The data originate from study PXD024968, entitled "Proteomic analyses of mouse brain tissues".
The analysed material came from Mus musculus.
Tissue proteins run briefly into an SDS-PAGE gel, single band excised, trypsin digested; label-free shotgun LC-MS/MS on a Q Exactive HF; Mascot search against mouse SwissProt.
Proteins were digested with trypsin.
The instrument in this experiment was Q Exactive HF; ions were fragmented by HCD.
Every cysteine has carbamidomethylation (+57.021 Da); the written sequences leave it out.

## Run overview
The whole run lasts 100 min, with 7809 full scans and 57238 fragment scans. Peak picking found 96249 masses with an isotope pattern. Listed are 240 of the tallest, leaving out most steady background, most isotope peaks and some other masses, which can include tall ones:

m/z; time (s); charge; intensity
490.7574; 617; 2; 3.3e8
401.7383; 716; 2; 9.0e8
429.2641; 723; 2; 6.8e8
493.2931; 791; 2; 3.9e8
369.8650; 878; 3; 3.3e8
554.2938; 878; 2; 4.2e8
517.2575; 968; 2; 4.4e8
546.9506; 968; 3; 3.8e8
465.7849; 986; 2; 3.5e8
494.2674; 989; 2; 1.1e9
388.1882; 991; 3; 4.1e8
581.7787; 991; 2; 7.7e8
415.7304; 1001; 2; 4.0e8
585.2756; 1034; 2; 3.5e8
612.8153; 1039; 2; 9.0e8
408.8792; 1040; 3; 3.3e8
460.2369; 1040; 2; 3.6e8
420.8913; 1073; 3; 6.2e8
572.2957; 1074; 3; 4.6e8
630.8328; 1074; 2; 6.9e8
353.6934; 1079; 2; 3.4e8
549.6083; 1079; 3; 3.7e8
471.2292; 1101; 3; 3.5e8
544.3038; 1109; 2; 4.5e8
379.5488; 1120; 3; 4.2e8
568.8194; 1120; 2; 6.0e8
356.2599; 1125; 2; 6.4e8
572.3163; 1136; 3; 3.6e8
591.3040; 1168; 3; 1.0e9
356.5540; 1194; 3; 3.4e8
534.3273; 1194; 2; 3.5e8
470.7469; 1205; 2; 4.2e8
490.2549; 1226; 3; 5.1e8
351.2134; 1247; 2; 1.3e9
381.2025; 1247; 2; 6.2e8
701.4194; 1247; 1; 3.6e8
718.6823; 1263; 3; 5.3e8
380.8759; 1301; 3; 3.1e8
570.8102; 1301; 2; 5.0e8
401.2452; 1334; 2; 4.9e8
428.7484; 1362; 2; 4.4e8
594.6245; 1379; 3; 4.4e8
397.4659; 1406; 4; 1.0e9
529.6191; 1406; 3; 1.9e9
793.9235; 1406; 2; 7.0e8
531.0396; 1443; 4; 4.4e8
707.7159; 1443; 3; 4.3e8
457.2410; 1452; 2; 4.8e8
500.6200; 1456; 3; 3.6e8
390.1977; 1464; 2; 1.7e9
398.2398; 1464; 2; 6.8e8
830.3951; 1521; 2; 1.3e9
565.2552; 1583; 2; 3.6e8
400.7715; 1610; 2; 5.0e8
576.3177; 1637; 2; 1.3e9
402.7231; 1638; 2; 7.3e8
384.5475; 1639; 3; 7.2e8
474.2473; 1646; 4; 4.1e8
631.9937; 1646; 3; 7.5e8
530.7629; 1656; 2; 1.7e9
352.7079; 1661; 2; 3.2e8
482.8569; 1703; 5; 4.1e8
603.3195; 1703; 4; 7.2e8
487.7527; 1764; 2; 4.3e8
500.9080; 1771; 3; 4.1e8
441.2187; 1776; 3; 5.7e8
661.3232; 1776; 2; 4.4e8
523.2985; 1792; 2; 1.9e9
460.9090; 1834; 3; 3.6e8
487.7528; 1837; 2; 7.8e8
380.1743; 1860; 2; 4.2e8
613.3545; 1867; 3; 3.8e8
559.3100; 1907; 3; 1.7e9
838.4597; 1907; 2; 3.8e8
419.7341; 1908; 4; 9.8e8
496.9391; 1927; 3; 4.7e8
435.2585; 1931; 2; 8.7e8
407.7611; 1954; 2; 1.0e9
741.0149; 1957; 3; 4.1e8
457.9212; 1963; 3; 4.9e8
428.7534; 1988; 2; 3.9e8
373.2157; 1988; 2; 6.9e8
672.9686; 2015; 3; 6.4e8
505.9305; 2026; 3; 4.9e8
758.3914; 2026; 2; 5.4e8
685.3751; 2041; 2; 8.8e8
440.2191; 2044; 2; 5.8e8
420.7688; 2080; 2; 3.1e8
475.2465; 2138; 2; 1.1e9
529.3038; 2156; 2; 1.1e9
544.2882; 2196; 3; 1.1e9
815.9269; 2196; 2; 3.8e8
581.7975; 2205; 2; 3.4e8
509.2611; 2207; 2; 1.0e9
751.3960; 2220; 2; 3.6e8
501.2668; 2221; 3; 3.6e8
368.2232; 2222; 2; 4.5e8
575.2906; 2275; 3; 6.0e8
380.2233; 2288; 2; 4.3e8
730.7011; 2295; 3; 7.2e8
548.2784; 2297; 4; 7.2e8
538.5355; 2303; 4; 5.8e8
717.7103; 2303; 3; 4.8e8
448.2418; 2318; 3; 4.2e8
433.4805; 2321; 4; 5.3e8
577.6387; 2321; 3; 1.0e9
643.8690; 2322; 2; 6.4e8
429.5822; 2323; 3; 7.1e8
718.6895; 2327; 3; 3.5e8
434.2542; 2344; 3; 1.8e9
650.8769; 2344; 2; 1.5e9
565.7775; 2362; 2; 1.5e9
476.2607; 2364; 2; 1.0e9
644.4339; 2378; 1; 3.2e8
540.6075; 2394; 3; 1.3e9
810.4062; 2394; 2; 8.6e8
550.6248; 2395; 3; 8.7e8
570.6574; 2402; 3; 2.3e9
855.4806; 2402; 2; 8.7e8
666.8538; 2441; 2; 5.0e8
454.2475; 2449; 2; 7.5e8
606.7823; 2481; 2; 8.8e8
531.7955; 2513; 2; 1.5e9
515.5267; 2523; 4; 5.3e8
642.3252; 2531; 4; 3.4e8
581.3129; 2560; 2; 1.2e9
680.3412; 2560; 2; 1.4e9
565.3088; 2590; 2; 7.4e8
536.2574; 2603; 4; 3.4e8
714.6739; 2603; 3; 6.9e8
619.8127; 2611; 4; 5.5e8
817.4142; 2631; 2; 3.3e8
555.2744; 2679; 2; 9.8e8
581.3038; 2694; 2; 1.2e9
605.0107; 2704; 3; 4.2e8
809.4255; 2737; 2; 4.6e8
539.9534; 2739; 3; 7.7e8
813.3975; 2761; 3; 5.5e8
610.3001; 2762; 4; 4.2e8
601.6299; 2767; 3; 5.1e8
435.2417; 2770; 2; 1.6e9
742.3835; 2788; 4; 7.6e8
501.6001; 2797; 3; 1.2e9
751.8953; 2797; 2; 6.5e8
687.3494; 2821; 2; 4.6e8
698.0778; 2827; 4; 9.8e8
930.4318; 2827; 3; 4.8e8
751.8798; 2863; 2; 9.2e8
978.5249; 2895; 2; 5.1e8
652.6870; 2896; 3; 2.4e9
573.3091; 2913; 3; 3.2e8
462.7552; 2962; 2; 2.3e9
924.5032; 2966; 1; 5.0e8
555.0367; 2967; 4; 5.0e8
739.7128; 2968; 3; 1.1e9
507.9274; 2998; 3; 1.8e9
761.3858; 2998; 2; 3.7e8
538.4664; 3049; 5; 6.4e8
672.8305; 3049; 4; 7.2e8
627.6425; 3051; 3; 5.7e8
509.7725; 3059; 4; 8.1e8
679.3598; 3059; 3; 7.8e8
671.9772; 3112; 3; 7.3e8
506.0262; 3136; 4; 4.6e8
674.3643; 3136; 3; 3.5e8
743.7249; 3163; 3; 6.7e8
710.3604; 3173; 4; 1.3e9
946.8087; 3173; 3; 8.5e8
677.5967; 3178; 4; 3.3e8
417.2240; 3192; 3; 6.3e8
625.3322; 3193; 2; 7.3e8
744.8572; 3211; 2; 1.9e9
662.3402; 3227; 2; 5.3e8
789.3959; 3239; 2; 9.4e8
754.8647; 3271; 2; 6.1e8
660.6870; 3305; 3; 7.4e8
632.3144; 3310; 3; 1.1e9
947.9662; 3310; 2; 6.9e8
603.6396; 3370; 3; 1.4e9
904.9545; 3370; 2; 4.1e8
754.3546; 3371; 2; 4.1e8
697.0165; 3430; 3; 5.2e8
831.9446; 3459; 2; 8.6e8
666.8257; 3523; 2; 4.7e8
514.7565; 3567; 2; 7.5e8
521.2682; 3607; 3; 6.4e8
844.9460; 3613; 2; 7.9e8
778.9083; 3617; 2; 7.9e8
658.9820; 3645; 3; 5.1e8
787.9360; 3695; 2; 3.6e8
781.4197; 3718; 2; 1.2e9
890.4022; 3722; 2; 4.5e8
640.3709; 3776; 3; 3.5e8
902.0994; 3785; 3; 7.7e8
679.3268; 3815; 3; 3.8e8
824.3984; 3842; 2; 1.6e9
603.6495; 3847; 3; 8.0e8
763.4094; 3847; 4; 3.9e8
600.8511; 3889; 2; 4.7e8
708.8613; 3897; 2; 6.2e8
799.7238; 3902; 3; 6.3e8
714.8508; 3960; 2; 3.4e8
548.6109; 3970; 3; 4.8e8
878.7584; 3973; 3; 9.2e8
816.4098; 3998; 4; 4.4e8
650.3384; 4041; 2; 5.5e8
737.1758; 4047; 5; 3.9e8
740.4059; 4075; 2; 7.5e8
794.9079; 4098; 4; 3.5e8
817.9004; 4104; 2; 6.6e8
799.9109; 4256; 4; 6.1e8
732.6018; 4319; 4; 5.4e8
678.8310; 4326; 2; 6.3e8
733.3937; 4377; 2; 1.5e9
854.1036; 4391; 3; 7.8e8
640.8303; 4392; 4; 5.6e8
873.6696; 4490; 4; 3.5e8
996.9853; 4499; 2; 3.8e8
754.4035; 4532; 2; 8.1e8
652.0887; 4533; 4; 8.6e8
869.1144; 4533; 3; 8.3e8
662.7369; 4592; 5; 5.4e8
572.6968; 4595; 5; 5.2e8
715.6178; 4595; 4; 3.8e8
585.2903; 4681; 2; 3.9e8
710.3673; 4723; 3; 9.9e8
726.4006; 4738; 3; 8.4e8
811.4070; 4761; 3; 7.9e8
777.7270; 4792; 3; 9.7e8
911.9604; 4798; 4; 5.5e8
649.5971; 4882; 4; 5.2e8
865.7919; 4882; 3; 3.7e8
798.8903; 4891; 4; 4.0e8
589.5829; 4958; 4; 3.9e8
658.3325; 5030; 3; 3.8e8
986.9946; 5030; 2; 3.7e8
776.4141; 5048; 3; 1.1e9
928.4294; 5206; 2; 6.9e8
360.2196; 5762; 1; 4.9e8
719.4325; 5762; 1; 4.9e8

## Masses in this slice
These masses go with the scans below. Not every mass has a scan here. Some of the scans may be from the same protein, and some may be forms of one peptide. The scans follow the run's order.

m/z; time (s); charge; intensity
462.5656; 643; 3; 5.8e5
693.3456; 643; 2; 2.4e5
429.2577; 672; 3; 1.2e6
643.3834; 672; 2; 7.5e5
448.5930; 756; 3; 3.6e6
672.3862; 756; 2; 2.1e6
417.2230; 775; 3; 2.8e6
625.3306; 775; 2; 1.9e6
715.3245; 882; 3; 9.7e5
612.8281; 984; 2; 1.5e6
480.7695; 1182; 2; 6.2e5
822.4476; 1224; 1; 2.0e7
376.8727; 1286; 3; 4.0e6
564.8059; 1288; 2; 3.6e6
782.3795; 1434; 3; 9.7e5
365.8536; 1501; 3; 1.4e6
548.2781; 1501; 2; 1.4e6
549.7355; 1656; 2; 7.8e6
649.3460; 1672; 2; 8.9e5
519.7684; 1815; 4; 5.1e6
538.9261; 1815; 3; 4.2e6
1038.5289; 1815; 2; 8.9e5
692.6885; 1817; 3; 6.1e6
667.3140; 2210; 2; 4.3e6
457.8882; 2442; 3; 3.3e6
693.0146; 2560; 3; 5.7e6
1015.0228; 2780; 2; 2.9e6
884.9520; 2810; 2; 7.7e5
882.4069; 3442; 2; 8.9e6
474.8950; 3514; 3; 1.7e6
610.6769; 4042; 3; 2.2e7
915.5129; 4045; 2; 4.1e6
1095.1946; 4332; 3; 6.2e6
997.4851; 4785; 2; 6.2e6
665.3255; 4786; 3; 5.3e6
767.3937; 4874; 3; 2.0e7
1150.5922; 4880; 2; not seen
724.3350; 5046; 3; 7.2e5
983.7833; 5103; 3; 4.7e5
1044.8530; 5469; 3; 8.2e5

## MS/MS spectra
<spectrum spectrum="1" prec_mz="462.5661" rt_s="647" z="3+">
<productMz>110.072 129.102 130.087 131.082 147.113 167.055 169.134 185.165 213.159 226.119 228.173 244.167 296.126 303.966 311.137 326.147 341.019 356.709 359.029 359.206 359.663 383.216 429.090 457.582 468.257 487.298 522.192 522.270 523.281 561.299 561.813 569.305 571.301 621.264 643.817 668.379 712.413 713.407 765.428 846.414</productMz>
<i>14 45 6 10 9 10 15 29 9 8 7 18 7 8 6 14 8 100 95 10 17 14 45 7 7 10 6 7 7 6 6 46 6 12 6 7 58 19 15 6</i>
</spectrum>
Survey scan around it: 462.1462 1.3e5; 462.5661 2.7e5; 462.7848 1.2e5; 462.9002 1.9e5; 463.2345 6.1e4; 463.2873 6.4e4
Interpreted peaks: 110.07 is immonium H; 129.10 is y1-H2O; 130.09 is y1-NH3; 147.11 is y1; 226.12 is y4-NH3²⁺; 228.17 is b2; 244.17 is y2; 311.14 is b5²⁺; 326.15 is internal TSH; 359.66 is b6²⁺; 383.22 is y7²⁺; 468.26 is y4; 522.27 is internal PVTSH; 523.28 is b5-H3PO4; 569.31 is y5; 571.30 is b11-H3PO4²⁺; 621.26 is b5; 643.82 is y11²⁺; 668.38 is y6; 765.43 is y7
Suggested sequence: VKS[Phospho]PEPVTSHPK
Probability: 95%
Source protein: Titin (Ttn, A2ASS6)

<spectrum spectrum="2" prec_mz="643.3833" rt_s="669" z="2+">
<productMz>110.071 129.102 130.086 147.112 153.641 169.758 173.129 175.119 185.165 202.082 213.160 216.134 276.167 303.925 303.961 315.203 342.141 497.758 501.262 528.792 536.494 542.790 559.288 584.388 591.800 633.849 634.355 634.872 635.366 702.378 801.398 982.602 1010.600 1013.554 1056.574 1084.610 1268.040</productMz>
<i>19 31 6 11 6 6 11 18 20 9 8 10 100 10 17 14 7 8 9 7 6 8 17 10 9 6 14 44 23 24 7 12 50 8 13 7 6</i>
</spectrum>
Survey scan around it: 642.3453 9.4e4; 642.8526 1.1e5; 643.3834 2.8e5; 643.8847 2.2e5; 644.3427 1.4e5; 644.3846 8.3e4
Interpreted peaks: 175.12 is y1; 185.17 is a2; 213.16 is b2; 216.13 is internal SK; 276.17 is y2; 528.79 is y9-NH3²⁺; 584.39 is b5; 634.87 is precursor-NH3²⁺; 702.38 is y6; 982.60 is a9; 1010.60 is b9; 1056.57 is y9-NH3
Suggested sequence: VISKRPISETR
Probability: 90%
Source protein: Titin (Ttn, A2ASS6)

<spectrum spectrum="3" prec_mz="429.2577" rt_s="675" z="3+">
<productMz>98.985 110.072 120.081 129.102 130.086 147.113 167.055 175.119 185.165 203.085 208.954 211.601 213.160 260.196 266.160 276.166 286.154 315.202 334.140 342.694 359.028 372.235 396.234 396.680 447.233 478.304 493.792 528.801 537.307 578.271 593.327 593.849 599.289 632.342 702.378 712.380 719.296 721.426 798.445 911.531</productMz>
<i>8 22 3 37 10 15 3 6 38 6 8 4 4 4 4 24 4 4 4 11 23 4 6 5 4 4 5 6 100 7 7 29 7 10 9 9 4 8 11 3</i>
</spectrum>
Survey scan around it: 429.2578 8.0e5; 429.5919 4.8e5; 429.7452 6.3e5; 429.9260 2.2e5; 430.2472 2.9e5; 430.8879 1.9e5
Same neutral mass as scan 2, in a different charge state and at about the same time. Shared peaks include that scan's b2, y1, y2 and y6.
Interpreted peaks: 175.12 is y1; 185.17 is a2; 213.16 is b2; 276.17 is y2; 372.24 is internal SKR; 396.23 is y10³⁺; 493.79 is y8²⁺; 537.31 is y9²⁺; 593.85 is y10²⁺; 702.38 is y6
Suggested sequence: VISKRPISETR
Probability: 99%
Source protein: Titin (Ttn, A2ASS6)
Another precursor seems to contribute: HKDAFLK (2+), giving 147.11 is y1; 260.20 is y2; 266.16 is b2; 478.30 is y4; 593.33 is y5; 712.38 is b6; 721.43 is y6

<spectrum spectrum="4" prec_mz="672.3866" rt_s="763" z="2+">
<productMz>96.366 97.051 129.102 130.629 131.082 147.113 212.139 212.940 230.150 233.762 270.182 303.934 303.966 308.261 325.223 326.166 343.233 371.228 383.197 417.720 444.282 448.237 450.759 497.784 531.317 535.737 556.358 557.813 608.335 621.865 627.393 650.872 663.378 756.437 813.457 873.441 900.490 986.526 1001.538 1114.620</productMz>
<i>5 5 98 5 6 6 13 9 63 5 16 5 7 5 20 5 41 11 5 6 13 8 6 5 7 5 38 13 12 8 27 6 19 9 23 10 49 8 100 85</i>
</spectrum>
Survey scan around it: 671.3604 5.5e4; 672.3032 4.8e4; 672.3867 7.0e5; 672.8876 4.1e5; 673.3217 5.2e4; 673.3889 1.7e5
Interpreted peaks: 129.10 is y1-H2O; 147.11 is y1; 212.14 is b2-H2O; 230.15 is b2; 325.22 is b3-H2O; 343.23 is b3; 444.28 is b4; 531.32 is b5; 556.36 is y5; 557.81 is y11²⁺; 621.87 is y12²⁺; 627.39 is y6; 663.38 is precursor-H2O²⁺; 756.44 is y7; 813.46 is y8; 900.49 is y9; 1001.54 is y10; 1114.62 is y11
Suggested sequence: TKLTSGEAPGVRK
Probability: 99%
Source protein: Titin (Ttn, A2ASS6)

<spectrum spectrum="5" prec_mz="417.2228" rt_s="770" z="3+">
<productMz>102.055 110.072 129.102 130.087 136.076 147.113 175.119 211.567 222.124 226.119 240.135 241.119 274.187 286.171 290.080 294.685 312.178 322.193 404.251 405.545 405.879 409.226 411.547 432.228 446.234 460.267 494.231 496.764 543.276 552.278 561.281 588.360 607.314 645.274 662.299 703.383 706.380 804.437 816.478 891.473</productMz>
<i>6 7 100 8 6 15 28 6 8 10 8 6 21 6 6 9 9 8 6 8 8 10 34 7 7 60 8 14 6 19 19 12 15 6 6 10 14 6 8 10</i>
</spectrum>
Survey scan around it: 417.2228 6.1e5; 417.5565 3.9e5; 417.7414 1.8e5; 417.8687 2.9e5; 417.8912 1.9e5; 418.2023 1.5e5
Interpreted peaks: 102.06 is immonium E; 175.12 is y1; 222.12 is y3-NH3²⁺; 240.14 is b2-H2O; 241.12 is b2-NH3; 274.19 is y2; 286.17 is y4-NH3²⁺; 294.69 is y4²⁺; 411.55 is precursor-NH3³⁺; 446.23 is y7²⁺; 460.27 is y3; 496.76 is y8²⁺; 552.28 is y9-H2O²⁺; 561.28 is y9²⁺; 588.36 is y4; 645.27 is b6-NH3; 662.30 is b6; 703.38 is y5; 804.44 is y6; 891.47 is y7
Suggested sequence: KETSTDKWVR
Probability: 99%
Source protein: Titin (Ttn, A2ASS6)

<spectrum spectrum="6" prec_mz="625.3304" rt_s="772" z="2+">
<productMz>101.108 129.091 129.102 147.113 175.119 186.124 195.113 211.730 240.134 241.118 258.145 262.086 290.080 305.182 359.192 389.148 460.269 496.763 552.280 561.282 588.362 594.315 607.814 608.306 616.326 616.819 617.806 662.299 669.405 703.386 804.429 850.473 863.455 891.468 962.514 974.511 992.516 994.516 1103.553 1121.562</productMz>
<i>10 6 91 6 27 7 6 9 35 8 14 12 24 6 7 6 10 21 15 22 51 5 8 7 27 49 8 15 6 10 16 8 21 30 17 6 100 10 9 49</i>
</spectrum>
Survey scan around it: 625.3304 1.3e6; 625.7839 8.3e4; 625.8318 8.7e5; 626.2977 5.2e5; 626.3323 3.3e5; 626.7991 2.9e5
The same neutral mass as scan 5, at another charge and at about the same time. Shared peaks include that scan's y1, y3, y4, y5, y6, y7, y8²⁺ and y9²⁺.
Interpreted peaks: 101.11 is a1; 175.12 is y1; 240.13 is b2-H2O; 241.12 is b2-NH3; 258.15 is b2; 359.19 is b3; 460.27 is y3; 496.76 is y8²⁺; 552.28 is y9-H2O²⁺; 561.28 is y9²⁺; 588.36 is y4; 616.33 is precursor-H2O²⁺; 616.82 is precursor-NH3²⁺; 662.30 is b6; 703.39 is y5; 804.43 is y6; 891.47 is y7; 974.51 is y8-H2O; 992.52 is y8; 1103.55 is y9-H2O; 1121.56 is y9
Suggested sequence: KETSTDKWVR
Probability: 99%
Source protein: Titin (Ttn, A2ASS6)

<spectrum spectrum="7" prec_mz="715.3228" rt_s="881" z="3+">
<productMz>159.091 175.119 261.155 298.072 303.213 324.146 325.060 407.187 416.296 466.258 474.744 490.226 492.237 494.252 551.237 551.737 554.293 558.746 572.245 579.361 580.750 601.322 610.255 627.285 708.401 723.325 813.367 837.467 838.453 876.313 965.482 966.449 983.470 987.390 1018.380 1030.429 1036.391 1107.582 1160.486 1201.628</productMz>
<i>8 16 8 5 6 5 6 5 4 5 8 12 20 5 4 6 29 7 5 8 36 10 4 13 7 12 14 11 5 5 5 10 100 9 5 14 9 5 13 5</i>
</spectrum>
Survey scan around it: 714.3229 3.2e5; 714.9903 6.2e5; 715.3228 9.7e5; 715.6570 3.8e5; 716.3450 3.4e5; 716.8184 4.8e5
Interpreted peaks: none made
Suggested sequence: no peptide assigned

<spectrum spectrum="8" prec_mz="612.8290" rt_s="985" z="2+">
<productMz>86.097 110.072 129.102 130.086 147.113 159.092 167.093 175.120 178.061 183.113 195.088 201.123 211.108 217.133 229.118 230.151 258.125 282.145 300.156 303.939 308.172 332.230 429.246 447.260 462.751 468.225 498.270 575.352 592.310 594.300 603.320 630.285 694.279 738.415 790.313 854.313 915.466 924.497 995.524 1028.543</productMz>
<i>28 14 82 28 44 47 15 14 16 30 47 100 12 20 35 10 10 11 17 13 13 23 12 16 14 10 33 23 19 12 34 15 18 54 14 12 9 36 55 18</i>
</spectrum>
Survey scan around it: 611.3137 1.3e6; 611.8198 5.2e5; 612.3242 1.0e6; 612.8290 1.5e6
Interpreted peaks: 129.10 is y1-H2O; 130.09 is y1-NH3; 147.11 is y1; 159.09 is immonium W; 201.12 is a2; 211.11 is b2-H2O; 229.12 is b2; 258.13 is internal AW; 282.15 is b3-H2O; 300.16 is b3; 332.23 is y3; 429.25 is y4-H2O; 447.26 is y4; 462.75 is y7²⁺; 468.23 is b4-H2O; 498.27 is y8²⁺; 575.35 is y5; 603.32 is precursor-H2O²⁺; 738.42 is y6; 924.50 is y7; 995.52 is y8
Suggested sequence: EVAWYKDGKK as its M+1 isotope
Probability: 99%
Source protein: Titin (Ttn, A2ASS6)

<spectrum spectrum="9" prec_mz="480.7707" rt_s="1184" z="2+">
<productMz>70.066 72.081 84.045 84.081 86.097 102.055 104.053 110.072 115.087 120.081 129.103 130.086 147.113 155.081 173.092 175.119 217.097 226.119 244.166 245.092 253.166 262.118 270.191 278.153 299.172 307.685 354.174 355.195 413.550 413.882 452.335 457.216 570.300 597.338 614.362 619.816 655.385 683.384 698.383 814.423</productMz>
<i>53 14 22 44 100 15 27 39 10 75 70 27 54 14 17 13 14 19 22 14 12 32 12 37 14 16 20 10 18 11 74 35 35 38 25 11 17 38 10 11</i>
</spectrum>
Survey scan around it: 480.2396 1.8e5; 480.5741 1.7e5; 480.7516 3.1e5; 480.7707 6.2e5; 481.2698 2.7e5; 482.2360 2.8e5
Interpreted peaks: 84.05 is immonium Q-NH3; 84.08 is immonium K-NH3; 86.10 is immonium L/I; 104.05 is immonium M; 129.10 is y1-H2O; 130.09 is y1-NH3; 147.11 is y1; 278.15 is y2; 457.22 is b4; 570.30 is b5; 655.39 is a6; 683.38 is b6; 814.42 is b7
Suggested sequence: RGQDLIMK
Probability: 98%
Source protein: DnaJ homolog subfamily A member 4 (Dnaja4, Q9JMC3)

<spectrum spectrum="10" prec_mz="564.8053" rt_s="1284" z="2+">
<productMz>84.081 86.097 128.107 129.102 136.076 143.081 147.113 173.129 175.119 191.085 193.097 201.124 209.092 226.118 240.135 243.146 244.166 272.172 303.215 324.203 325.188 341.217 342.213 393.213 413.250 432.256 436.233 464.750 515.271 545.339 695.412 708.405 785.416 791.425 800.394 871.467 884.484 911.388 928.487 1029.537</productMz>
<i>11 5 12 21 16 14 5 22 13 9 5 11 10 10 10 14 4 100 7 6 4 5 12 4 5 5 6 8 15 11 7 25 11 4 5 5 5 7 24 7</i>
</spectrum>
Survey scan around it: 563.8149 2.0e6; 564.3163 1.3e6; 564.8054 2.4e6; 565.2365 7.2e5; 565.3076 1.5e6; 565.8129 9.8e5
Interpreted peaks: 84.08 is immonium K-NH3; 86.10 is immonium L/I; 129.10 is y1-H2O; 136.08 is immonium Y; 147.11 is y1; 173.13 is a2; 201.12 is b2; 240.14 is b3-H2O; 303.22 is y2; 432.26 is y3; 436.23 is y6²⁺; 464.75 is y7²⁺; 515.27 is y8²⁺; 545.34 is y4; 708.41 is y5; 871.47 is y6; 928.49 is y7; 1029.54 is y8
Suggested sequence: VTGYYIERK
Probability: 99%
Source protein: Titin (Ttn, A2ASS6)
Another precursor seems to contribute: NKVAIVDDPR (2+), giving 175.12 is y1; 243.15 is b2; 272.17 is y2; 342.21 is b3; 413.25 is b4; 785.42 is y7; 884.48 is y8

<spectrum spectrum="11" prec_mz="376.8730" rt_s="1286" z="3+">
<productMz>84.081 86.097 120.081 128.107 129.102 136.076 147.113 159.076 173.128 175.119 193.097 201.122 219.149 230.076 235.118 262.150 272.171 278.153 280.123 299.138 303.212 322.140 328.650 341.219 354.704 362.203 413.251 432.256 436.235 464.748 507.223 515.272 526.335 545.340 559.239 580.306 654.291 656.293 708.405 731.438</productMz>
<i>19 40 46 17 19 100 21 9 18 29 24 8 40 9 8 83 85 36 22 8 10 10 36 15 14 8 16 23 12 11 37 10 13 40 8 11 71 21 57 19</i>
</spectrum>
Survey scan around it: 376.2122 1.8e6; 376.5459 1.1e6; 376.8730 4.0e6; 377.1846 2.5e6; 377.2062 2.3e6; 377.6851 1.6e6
Same neutral mass as scan 10, at another charge and at about the same time. The peaks in common include scan 10's y1, y2, y3, y4, y5, y6²⁺, y7²⁺ and y8²⁺.
Interpreted peaks: 84.08 is immonium K-NH3; 86.10 is immonium L/I; 129.10 is y1-H2O; 136.08 is immonium Y; 147.11 is y1; 173.13 is a2; 201.12 is b2; 303.21 is y2; 322.14 is internal TGY; 354.70 is y5²⁺; 432.26 is y3; 436.24 is y6²⁺; 464.75 is y7²⁺; 515.27 is y8²⁺; 545.34 is y4; 708.41 is y5
Suggested sequence: VTGYYIERK
Probability: 99%
Source protein: Titin (Ttn, A2ASS6)

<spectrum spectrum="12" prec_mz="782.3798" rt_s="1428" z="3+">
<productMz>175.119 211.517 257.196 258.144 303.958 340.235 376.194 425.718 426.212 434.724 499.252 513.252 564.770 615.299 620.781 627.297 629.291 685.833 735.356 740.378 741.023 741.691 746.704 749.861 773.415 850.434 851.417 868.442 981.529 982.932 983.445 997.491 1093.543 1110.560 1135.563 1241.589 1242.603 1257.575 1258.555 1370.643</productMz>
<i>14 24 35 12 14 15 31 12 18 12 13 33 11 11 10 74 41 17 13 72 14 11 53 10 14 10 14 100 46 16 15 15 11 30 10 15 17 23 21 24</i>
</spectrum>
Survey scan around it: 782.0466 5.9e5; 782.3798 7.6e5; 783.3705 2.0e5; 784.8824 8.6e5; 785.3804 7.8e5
Interpreted peaks: none made
Suggested sequence: unknown

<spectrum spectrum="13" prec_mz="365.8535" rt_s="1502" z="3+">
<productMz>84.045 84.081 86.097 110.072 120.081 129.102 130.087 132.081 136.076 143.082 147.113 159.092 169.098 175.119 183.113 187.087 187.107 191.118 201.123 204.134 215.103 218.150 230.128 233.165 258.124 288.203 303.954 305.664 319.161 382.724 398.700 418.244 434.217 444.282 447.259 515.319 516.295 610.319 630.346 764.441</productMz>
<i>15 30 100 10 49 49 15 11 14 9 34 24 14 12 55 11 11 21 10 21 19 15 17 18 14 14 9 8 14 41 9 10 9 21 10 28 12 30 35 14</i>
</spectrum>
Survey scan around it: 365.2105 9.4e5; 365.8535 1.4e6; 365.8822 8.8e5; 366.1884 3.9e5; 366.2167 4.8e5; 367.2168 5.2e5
Interpreted peaks: 84.05 is immonium E-H2O; 84.08 is immonium K-NH3; 129.10 is y1-H2O; 130.09 is y1-NH3; 136.08 is immonium Y; 147.11 is y1; 159.09 is immonium W; 187.11 is y2-NH3; 201.12 is a2; 204.13 is y2; 305.66 is y5²⁺; 319.16 is y3; 398.70 is y6²⁺; 434.22 is y7²⁺; 447.26 is y4; 610.32 is y5
Suggested sequence: EVAWYKDGK
Probability: 99%
Source protein: Titin (Ttn, A2ASS6)

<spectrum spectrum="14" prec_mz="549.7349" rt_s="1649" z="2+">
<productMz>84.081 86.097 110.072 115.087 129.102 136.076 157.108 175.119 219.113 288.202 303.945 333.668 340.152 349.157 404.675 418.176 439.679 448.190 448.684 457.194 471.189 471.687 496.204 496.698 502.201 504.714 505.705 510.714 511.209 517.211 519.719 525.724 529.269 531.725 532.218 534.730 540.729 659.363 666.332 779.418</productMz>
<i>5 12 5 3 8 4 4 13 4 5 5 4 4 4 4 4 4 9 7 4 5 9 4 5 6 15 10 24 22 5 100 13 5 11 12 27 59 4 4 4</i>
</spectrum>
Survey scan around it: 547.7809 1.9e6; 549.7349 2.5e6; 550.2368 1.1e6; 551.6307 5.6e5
Interpreted peaks: none made
Suggested sequence: unidentified

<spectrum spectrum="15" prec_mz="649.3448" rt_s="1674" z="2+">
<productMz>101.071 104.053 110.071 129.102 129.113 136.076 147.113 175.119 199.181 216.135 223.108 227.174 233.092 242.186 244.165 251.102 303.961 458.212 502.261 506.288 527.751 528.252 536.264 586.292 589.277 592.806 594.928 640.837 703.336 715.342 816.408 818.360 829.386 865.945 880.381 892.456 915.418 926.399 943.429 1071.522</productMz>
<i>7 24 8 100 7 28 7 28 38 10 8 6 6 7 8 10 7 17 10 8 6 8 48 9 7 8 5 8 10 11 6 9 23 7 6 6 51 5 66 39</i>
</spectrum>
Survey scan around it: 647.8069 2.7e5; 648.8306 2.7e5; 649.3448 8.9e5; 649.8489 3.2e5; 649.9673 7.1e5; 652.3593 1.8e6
Interpreted peaks: 129.11 is immonium R; 136.08 is immonium Y; 175.12 is y1; 199.18 is a2; 227.17 is b2; 242.19 is internal IK; 527.75 is y8-NH3²⁺; 528.25 is y8-NH3²⁺ iso1; 536.26 is y8²⁺; 586.29 is y4; 592.81 is y9²⁺; 640.84 is precursor-NH3²⁺; 715.34 is y5; 829.39 is y6; 926.40 is y7-NH3; 943.43 is y7; 1071.52 is y8
Suggested sequence: LIKNNEYTFR
Probability: 90%
Source protein: Titin (Ttn, A2ASS6)

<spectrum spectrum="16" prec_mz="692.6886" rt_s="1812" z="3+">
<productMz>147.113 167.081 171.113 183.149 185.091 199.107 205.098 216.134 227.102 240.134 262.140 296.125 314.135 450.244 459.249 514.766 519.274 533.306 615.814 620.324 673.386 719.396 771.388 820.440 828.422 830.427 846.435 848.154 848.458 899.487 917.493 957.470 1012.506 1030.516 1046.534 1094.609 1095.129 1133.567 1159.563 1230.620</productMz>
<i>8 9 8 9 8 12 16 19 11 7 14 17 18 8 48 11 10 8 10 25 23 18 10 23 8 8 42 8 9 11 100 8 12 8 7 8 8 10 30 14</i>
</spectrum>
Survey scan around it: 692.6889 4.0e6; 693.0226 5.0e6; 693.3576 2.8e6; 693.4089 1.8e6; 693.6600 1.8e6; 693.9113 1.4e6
Interpreted peaks: 147.11 is y1; 167.08 is internal PS-H2O; 171.11 is internal GL; 185.09 is internal PS; 199.11 is internal PT; 205.10 is b2; 216.13 is internal SK; 227.10 is internal EP; 262.14 is y2; 296.13 is internal PSE-H2O; 314.14 is internal PSE; 450.24 is y8-H2O²⁺; 459.25 is y8²⁺; 514.77 is y9-H2O²⁺; 519.27 is y4; 533.31 is b5; 615.81 is y11²⁺; 620.32 is y5; 719.40 is y6; 820.44 is y7; 828.42 is b8-H2O; 846.44 is b8; 899.49 is y8-H2O; 917.49 is y8; 1012.51 is b10-H2O; 1030.52 is b10; 1046.53 is y9; 1133.57 is y10; 1159.56 is b11; 1230.62 is y11
Suggested sequence: FGLSKPSEPSEPTVTKEDK
Probability: 99%
Source protein: Titin (Ttn, A2ASS6)

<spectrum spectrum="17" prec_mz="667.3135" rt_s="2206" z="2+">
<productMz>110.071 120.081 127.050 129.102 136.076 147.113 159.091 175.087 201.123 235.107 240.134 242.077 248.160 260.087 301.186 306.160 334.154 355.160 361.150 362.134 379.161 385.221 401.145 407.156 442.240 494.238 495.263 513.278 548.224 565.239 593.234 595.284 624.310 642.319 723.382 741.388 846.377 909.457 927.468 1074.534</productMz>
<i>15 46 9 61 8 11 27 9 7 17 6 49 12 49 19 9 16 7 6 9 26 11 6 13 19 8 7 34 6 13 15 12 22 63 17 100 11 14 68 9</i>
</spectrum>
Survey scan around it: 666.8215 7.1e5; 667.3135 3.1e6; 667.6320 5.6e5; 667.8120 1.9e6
Interpreted peaks: 110.07 is immonium H; 120.08 is immonium F; 127.05 is b2-H2O; 129.10 is y1-H2O; 147.11 is y1; 159.09 is immonium W; 242.08 is b3-H2O; 248.16 is y2; 260.09 is b3; 306.16 is internal FW-CO; 334.15 is internal FW; 379.16 is a4; 385.22 is y3; 407.16 is b4; 442.24 is y4; 495.26 is y5-H2O; 513.28 is y5; 565.24 is a5; 593.23 is b5; 595.28 is y10²⁺; 624.31 is y6-H2O; 642.32 is y6; 723.38 is y7-H2O; 741.39 is y7; 909.46 is y8-H2O; 927.47 is y8; 1074.53 is y9
Suggested sequence: GSDFWVEAGHTK
Probability: 99%
Source protein: Titin (Ttn, A2ASS6)

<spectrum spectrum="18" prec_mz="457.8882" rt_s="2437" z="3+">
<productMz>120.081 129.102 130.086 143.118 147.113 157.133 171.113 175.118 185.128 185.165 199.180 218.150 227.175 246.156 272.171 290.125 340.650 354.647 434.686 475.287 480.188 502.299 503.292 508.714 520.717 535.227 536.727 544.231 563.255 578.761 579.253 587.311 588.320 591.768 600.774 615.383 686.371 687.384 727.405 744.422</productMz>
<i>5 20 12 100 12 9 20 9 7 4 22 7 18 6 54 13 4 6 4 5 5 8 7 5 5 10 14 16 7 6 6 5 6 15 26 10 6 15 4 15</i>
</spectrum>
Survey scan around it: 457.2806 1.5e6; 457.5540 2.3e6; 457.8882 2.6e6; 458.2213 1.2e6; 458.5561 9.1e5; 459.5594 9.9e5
Interpreted peaks: 175.12 is y1; 563.26 is b6; 579.25 is y4
Suggested sequence: ISGSSMTKEM[Oxidation]QR as its M+1 isotope
Probability: 20%
Lower-ranked matches: ISGSSM[Oxidation]TKEMQR as its M+1 isotope (10%); ALCSDHVNLGER as its M+1 isotope (10%); another sequence or form (60%)
Source protein: Uncharacterized protein C10orf62 homolog (Q80Y39), if the peptide is right

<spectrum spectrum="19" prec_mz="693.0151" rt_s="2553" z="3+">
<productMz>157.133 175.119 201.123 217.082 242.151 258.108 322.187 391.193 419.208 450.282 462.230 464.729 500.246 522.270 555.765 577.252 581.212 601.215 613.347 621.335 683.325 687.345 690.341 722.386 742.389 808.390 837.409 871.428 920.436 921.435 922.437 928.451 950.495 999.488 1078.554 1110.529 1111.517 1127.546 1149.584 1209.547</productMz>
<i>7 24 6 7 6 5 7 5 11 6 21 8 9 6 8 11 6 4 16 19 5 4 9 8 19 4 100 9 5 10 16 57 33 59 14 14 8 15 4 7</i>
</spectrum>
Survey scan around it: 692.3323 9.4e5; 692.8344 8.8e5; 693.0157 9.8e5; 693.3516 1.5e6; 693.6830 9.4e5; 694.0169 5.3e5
Interpreted peaks: 175.12 is y1; 201.12 is internal TV; 217.08 is internal TD; 242.15 is internal LQ; 258.11 is internal AGE; 322.19 is y2; 419.21 is b7²⁺; 450.28 is y3; 464.73 is y7²⁺; 500.25 is y8²⁺; 522.27 is b4; 555.77 is y9-NH3²⁺; 613.35 is y4; 621.34 is b5; 687.35 is precursor-NH3³⁺; 722.39 is b6; 742.39 is y5; 837.41 is b7; 871.43 is y6; 928.45 is y7; 950.50 is b8; 999.49 is y8; 1078.55 is b9; 1110.53 is y9-NH3; 1127.55 is y9; 1149.58 is b10
Suggested sequence: TRYTVTDLQAGEEYKFR
Probability: 99%
Source protein: Titin (Ttn, A2ASS6)

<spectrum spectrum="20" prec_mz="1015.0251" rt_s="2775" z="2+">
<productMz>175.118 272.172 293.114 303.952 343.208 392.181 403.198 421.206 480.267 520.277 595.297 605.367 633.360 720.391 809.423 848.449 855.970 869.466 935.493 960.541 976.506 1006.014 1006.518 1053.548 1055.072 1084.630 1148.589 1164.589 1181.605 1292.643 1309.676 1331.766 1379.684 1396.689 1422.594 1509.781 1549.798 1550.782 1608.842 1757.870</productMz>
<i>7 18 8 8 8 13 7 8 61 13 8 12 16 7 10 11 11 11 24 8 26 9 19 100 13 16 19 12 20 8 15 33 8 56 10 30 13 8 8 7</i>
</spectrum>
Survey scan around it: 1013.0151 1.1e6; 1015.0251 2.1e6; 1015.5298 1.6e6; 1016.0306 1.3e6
Interpreted peaks: 175.12 is y1; 272.17 is y2; 293.11 is internal YE; 343.21 is y3; 392.18 is internal YEV; 403.20 is b3-H2O; 421.21 is b3; 480.27 is y4; 520.28 is b4; 595.30 is y5; 605.37 is a5; 633.36 is b5; 720.39 is b6; 809.42 is y7; 848.45 is b7; 976.51 is b8; 1006.01 is precursor-H2O²⁺; 1006.52 is precursor-NH3²⁺; 1053.55 is y9; 1164.59 is y10-NH3; 1181.61 is y10; 1292.64 is y11-NH3; 1309.68 is y11; 1379.68 is y12-NH3; 1396.69 is y12; 1509.78 is y13; 1549.80 is b13; 1608.84 is y14; 1757.87 is b15
Suggested sequence: KYEVLSQQPFTLDHAPR
Probability: 99%
Source protein: Titin (Ttn, A2ASS6)

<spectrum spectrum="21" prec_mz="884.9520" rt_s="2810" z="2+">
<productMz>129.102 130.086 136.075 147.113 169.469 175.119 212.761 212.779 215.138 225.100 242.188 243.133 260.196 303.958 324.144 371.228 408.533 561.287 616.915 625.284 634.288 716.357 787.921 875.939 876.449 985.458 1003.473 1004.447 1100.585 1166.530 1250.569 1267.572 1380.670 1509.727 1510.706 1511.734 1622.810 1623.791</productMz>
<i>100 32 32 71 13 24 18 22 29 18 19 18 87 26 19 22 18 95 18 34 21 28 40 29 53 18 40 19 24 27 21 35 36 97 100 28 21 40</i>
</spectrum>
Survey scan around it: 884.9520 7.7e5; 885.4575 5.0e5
Interpreted peaks: 129.10 is y1-H2O; 130.09 is y1-NH3; 136.08 is immonium Y; 147.11 is y1; 215.14 is internal TI; 242.19 is y2-H2O; 243.13 is internal LE; 260.20 is y2; 371.23 is y3-H2O; 625.28 is b11-H2O²⁺; 634.29 is b11²⁺; 716.36 is b6; 875.94 is precursor-H2O²⁺; 876.45 is precursor-NH3²⁺; 985.46 is b9-H2O; 1003.47 is b9; 1166.53 is b10; 1250.57 is b11-NH3; 1267.57 is b11; 1380.67 is b12; 1509.73 is b13; 1622.81 is b14
Suggested sequence: ETTIRDTGEYTLELK
Probability: 99%
Source protein: Titin (Ttn, A2ASS6)

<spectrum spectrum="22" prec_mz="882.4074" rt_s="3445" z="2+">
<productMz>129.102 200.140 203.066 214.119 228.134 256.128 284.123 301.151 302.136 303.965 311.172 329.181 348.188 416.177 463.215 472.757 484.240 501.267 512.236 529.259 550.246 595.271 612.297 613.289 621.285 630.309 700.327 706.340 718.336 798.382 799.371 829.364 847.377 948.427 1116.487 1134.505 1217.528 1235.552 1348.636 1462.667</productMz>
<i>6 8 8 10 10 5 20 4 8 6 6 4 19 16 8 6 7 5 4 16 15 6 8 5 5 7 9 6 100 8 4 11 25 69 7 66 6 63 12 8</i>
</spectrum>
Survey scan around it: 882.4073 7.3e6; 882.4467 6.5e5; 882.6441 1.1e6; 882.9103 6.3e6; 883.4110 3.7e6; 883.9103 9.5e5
Interpreted peaks: 129.10 is y1-H2O; 200.14 is internal NL-CO; 203.07 is b2; 214.12 is internal VN; 228.13 is internal NL; 256.13 is internal PAS; 284.12 is b3-H2O; 301.15 is internal SVN; 302.14 is b3; 311.17 is internal NLT-H2O; 329.18 is internal NLT; 348.19 is y4; 416.18 is b4; 463.22 is y5; 501.27 is a5; 512.24 is b5-NH3; 529.26 is b5; 550.25 is y6; 612.30 is b6-H2O; 621.29 is y7; 630.31 is b6; 700.33 is y8-H2O; 718.34 is y8; 798.38 is b7-H2O; 829.36 is y9-H2O; 847.38 is y9; 948.43 is y10; 1116.49 is y11-H2O; 1134.51 is y11; 1235.55 is y12; 1348.64 is y13; 1462.67 is y14
Suggested sequence: DSVNLTWTEPASDGGSK
Probability: 99%
Source protein: Titin (Ttn, A2ASS6)

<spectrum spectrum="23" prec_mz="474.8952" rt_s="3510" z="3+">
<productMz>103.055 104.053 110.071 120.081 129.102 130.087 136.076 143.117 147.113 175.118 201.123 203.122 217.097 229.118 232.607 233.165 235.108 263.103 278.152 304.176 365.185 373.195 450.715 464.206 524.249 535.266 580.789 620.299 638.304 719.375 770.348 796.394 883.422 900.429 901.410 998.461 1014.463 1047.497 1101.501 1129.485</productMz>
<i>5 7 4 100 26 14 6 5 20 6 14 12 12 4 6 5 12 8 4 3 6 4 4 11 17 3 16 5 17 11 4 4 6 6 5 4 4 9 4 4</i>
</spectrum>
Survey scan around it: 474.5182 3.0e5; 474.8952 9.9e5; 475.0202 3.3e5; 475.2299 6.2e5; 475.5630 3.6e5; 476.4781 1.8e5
Interpreted peaks: 104.05 is immonium M; 120.08 is immonium F; 129.10 is y1-H2O; 130.09 is y1-NH3; 136.08 is immonium Y; 147.11 is y1; 201.12 is internal DI-CO; 229.12 is internal DI; 235.11 is a2; 263.10 is b2; 278.15 is y2; 365.19 is y3; 450.72 is y7²⁺; 524.25 is y8²⁺; 580.79 is y9²⁺; 638.30 is y10²⁺; 900.43 is y7; 1047.50 is y8
Suggested sequence: FDIFSRYESMK
Probability: 99%
Source protein: Titin (Ttn, A2ASS6)

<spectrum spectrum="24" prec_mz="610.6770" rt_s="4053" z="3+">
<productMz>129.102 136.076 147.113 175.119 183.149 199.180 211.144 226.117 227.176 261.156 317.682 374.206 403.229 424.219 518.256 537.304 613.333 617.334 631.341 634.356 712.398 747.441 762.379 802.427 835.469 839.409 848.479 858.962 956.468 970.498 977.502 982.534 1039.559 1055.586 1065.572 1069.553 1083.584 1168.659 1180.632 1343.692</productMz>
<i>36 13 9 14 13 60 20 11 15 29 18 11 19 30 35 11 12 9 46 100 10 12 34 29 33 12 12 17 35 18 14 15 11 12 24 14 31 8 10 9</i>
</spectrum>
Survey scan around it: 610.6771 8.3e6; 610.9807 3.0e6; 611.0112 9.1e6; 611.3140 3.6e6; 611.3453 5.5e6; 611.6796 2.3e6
Interpreted peaks: 129.10 is y1-H2O; 136.08 is immonium Y; 147.11 is y1; 183.15 is internal LP-CO; 199.18 is a2; 211.14 is internal LP; 227.18 is b2; 261.16 is y2; 317.68 is y5²⁺; 374.21 is internal PLY; 424.22 is y3; 537.30 is y4; 617.33 is y5-NH3; 634.36 is y5; 747.44 is y6; 802.43 is y13²⁺; 835.47 is b7; 858.96 is y14²⁺; 982.53 is b8; 1055.59 is a9; 1065.57 is b9-H2O; 1083.58 is b9
Suggested sequence: LLERPPEFTLPLYNK
Probability: 99%
Source protein: Titin (Ttn, A2ASS6)

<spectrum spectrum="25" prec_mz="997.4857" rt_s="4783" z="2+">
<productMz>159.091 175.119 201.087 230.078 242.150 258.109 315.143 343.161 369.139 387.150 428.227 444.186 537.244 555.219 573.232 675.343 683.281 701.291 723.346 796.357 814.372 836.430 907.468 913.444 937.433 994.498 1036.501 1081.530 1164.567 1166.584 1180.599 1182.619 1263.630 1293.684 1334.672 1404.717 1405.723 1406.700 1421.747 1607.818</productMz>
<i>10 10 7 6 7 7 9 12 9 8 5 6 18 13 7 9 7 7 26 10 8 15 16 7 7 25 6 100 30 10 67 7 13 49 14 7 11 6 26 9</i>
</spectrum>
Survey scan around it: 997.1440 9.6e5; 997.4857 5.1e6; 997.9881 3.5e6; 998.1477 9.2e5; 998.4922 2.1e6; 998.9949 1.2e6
Interpreted peaks: 159.09 is immonium W; 175.12 is y1; 201.09 is internal AE; 242.15 is internal QL; 258.11 is b3; 315.14 is internal WQ; 369.14 is b4-H2O; 387.15 is b4; 428.23 is internal WQL; 444.19 is internal EWQ; 537.24 is y4; 555.22 is b5-H2O; 573.23 is b5; 683.28 is b6-H2O; 701.29 is b6; 723.35 is y6; 796.36 is b7-H2O; 814.37 is b7; 836.43 is y7; 907.47 is y8; 913.44 is b8; 994.50 is y9; 1081.53 is y10; 1180.60 is y11; 1293.68 is y12; 1404.72 is y13-NH3; 1405.72 is y13-NH3 iso1; 1421.75 is y13; 1607.82 is y14
Suggested sequence: EGAEWQLVSSAISVTTCR
Probability: 99%
Source protein: Titin (Ttn, A2ASS6)
Another precursor seems to contribute: GTGGVDTAAVGAVFDISNADR (2+), giving 675.34 is y6; 937.43 is y8; 1036.50 is y9; 1164.57 is y11; 1263.63 is y12; 1334.67 is y13

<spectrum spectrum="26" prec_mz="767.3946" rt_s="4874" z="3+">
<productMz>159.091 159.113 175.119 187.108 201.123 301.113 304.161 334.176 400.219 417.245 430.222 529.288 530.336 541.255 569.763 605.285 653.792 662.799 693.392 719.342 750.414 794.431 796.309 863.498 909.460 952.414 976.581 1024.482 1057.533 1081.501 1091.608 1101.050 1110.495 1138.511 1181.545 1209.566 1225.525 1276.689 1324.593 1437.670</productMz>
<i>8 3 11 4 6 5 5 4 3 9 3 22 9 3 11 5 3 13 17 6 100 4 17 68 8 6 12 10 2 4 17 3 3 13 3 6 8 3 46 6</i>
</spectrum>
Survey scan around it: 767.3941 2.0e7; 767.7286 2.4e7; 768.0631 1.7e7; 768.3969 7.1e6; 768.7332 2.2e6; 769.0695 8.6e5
Interpreted peaks: 159.09 is immonium W; 159.11 is a2; 175.12 is y1; 187.11 is b2; 301.11 is internal DGGA; 304.16 is y2; 334.18 is internal LGY; 400.22 is y3-NH3; 417.25 is y3; 430.22 is internal SWR; 529.29 is b4; 541.26 is b10²⁺; 569.76 is b11²⁺; 605.29 is b12²⁺; 653.79 is b13-H2O²⁺; 662.80 is b13²⁺; 693.39 is y5; 719.34 is b14²⁺; 750.41 is y6; 794.43 is b7; 863.50 is y7; 909.46 is b8; 976.58 is y8; 1024.48 is b9; 1057.53 is y19²⁺; 1081.50 is b10; 1091.61 is y9; 1101.05 is y20²⁺; 1209.57 is b12; 1276.69 is y12; 1324.59 is b13; 1437.67 is b14
Suggested sequence: VSWRPPADDGGADILGYILER
Probability: 99%
Source protein: Titin (Ttn, A2ASS6)

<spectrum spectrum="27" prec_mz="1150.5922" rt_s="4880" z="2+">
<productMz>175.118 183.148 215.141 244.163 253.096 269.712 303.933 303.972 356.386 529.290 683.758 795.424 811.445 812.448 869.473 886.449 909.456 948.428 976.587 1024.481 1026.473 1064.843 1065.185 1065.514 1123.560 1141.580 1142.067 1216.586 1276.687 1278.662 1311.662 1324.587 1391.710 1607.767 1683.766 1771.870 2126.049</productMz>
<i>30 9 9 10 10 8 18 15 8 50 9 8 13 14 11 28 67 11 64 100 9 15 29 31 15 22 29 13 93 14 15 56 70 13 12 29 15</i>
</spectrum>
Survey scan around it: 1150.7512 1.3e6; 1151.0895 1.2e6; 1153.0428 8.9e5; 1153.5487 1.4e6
The same neutral mass as scan 26, at another charge and at about the same time. Shared peaks include that scan's b4, b8, b9, b13, y1, y8 and y12.
Interpreted peaks: 175.12 is y1; 529.29 is b4; 886.45 is y17²⁺; 909.46 is b8; 976.59 is y8; 1024.48 is b9; 1141.58 is precursor-H2O²⁺; 1142.07 is precursor-NH3²⁺; 1276.69 is y12; 1324.59 is b13; 1391.71 is y13; 1607.77 is b16; 1771.87 is y17; 2126.05 is b20
Suggested sequence: VSWRPPADDGGADILGYILER
Probability: 90%
Source protein: Titin (Ttn, A2ASS6)

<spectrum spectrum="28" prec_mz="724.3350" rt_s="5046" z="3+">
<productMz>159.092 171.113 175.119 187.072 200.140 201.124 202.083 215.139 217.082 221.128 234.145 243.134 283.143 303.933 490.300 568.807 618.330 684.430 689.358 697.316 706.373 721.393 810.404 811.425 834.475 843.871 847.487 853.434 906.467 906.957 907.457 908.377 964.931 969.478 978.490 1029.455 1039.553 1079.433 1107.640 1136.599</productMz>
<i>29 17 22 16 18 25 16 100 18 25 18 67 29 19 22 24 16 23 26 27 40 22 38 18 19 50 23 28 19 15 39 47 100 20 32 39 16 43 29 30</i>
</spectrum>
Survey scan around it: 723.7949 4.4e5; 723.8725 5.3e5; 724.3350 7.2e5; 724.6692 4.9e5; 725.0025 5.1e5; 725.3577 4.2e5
Interpreted peaks: 175.12 is y1; 187.07 is internal GE; 215.14 is a2; 217.08 is internal ES; 243.13 is b2; 490.30 is y4; 689.36 is y6-NH3; 706.37 is y6; 843.87 is y14²⁺; 853.43 is y7; 908.38 is y15²⁺; 964.93 is y16²⁺; 1029.46 is y17²⁺
Suggested sequence: IEIESFFEGEDFSETLTR with a sodium ion in place of a proton (+21.982 Da) (unlocalised)
Probability: 40%
Lower-ranked matches: another sequence or form (60%)
Source protein: Endoplasmic reticulum chaperone BiP (Hspa5, P20029), if the peptide is right

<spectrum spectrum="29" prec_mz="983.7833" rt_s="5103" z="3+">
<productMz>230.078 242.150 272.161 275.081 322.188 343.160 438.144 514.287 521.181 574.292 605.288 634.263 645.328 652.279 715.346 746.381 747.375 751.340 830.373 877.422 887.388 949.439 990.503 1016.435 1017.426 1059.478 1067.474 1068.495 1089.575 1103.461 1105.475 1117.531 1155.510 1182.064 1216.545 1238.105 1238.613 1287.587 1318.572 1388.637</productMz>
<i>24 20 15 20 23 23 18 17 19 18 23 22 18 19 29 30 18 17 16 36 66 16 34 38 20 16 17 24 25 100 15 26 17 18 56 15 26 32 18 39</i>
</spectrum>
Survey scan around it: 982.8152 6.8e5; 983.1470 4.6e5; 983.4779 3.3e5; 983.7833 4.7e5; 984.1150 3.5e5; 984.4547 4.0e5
Interpreted peaks: 230.08 is internal DN; 275.08 is b2; 322.19 is y2; 438.14 is b3; 521.18 is b4-H2O; 634.26 is b5-H2O; 652.28 is b5; 715.35 is y5; 751.34 is b6; 830.37 is y6; 887.39 is y7; 1016.44 is y8; 1103.46 is y9; 1216.55 is y10; 1287.59 is y11; 1388.64 is y12
Suggested sequence: CNYTIVSDNFFTVTALSEGDTYEFR
Probability: 99%
Source protein: Titin (Ttn, A2ASS6)
Another precursor seems to contribute: SAILEILSSTVEDSGQYNCYIENASGK (3+), giving 272.16 is b3; 514.29 is b5; 605.29 is y6; 1155.51 is y10; 1318.57 is y11

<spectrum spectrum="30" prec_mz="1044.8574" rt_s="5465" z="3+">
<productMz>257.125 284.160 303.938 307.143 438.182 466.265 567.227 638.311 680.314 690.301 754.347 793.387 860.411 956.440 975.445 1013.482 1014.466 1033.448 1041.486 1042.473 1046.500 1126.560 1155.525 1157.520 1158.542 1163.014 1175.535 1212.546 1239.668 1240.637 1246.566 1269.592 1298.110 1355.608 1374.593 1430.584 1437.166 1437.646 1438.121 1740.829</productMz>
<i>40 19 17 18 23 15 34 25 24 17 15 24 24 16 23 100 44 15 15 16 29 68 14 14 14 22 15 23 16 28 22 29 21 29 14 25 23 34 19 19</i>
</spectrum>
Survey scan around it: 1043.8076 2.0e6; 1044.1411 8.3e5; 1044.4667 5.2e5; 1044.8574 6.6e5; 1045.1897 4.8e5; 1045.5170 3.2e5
Interpreted peaks: 284.16 is b3-H2O; 307.14 is y2; 438.18 is y3; 567.23 is y4; 680.31 is y5; 793.39 is y6; 956.44 is y7; 1013.48 is y8; 1126.56 is y9; 1239.67 is y10
Suggested sequence: TTVSLEWARPVFDGGM[Oxidation]EIIGYIIEMCK as its M+1 isotope
Probability: 75%
Lower-ranked matches: TTVSLEW[Oxidation]ARPVFDGGMEIIGYIIEMCK as its M+1 isotope (10%); another sequence or form (15%)
The doubt is over which residue is modified.
Source protein: Titin (Ttn, A2ASS6)

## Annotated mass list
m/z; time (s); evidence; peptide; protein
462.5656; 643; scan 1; VKS[Phospho]PEPVTSHPK; Ttn
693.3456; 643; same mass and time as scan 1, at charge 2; VKS[Phospho]PEPVTSHPK; Ttn
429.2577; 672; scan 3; VISKRPISETR; Ttn
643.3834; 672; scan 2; VISKRPISETR; Ttn
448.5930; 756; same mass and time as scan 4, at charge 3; TKLTSGEAPGVRK; Ttn
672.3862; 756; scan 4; TKLTSGEAPGVRK; Ttn
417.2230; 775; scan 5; KETSTDKWVR; Ttn
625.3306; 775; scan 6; KETSTDKWVR; Ttn
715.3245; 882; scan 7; no label; -
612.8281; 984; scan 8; EVAWYKDGKK as its M+1 isotope; Ttn
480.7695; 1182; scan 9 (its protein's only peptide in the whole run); RGQDLIMK; Dnaja4 (rests on one peptide)
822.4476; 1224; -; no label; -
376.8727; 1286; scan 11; VTGYYIERK; Ttn
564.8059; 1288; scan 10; VTGYYIERK; Ttn
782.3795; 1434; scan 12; no label; -
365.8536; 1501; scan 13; EVAWYKDGK; Ttn
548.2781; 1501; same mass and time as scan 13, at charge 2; EVAWYKDGK; Ttn
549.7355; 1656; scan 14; no label; -
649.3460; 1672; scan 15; LIKNNEYTFR; Ttn
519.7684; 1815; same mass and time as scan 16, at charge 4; FGLSKPSEPSEPTVTKEDK; Ttn
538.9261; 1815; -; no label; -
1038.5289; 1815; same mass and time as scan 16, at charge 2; FGLSKPSEPSEPTVTKEDK; Ttn
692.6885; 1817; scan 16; FGLSKPSEPSEPTVTKEDK; Ttn
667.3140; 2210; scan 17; GSDFWVEAGHTK; Ttn
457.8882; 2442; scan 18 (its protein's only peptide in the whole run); ISGSSMTKEM[Oxidation]QR as its M+1 isotope (only a guess); Uncharacterized protein C10orf62 homolog (Q80Y39), if the peptide is right (rests on one peptide)
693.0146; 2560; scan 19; TRYTVTDLQAGEEYKFR; Ttn
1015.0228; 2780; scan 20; KYEVLSQQPFTLDHAPR; Ttn
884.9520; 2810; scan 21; ETTIRDTGEYTLELK; Ttn
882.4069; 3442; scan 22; DSVNLTWTEPASDGGSK; Ttn
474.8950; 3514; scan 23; FDIFSRYESMK; Ttn
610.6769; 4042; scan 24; LLERPPEFTLPLYNK; Ttn
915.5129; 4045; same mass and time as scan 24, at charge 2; LLERPPEFTLPLYNK; Ttn
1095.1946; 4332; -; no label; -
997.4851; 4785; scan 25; EGAEWQLVSSAISVTTCR; Ttn
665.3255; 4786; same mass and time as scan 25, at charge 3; EGAEWQLVSSAISVTTCR; Ttn
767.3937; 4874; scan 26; VSWRPPADDGGADILGYILER; Ttn
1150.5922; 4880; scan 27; VSWRPPADDGGADILGYILER; Ttn
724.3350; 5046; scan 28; IEIESFFEGEDFSETLTR with a sodium ion in place of a proton (+21.982 Da); the site is not settled (only a guess); Hspa5, if the peptide is right
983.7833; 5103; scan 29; CNYTIVSDNFFTVTALSEGDTYEFR; Ttn
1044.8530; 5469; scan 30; TTVSLEWARPVFDGGM[Oxidation]EIIGYIIEMCK as its M+1 isotope (site uncertain); Ttn

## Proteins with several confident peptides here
- Scans 1, 2, 3, 4, 5, 6, 8, 10, 11, 13, 15, 16, 17, 19, 20, 21, 22, 23, 24, 25, 26, 27, 29 and 30: 20 peptides of Titin (Ttn, A2ASS6). These scans cover residues 29990-30000, 30057-30083, 30100-30116, 30377-30388, 30780-30804, 30993-31002, 31589-31603, 32036-32056, 32150-32167, 32314-32326, 32556-32573, 32925-32941, 32989-33007, 33473-33487, 34126-34136, 34148-34164, 34474-34485 and 34537-34546 of its 35213 residues.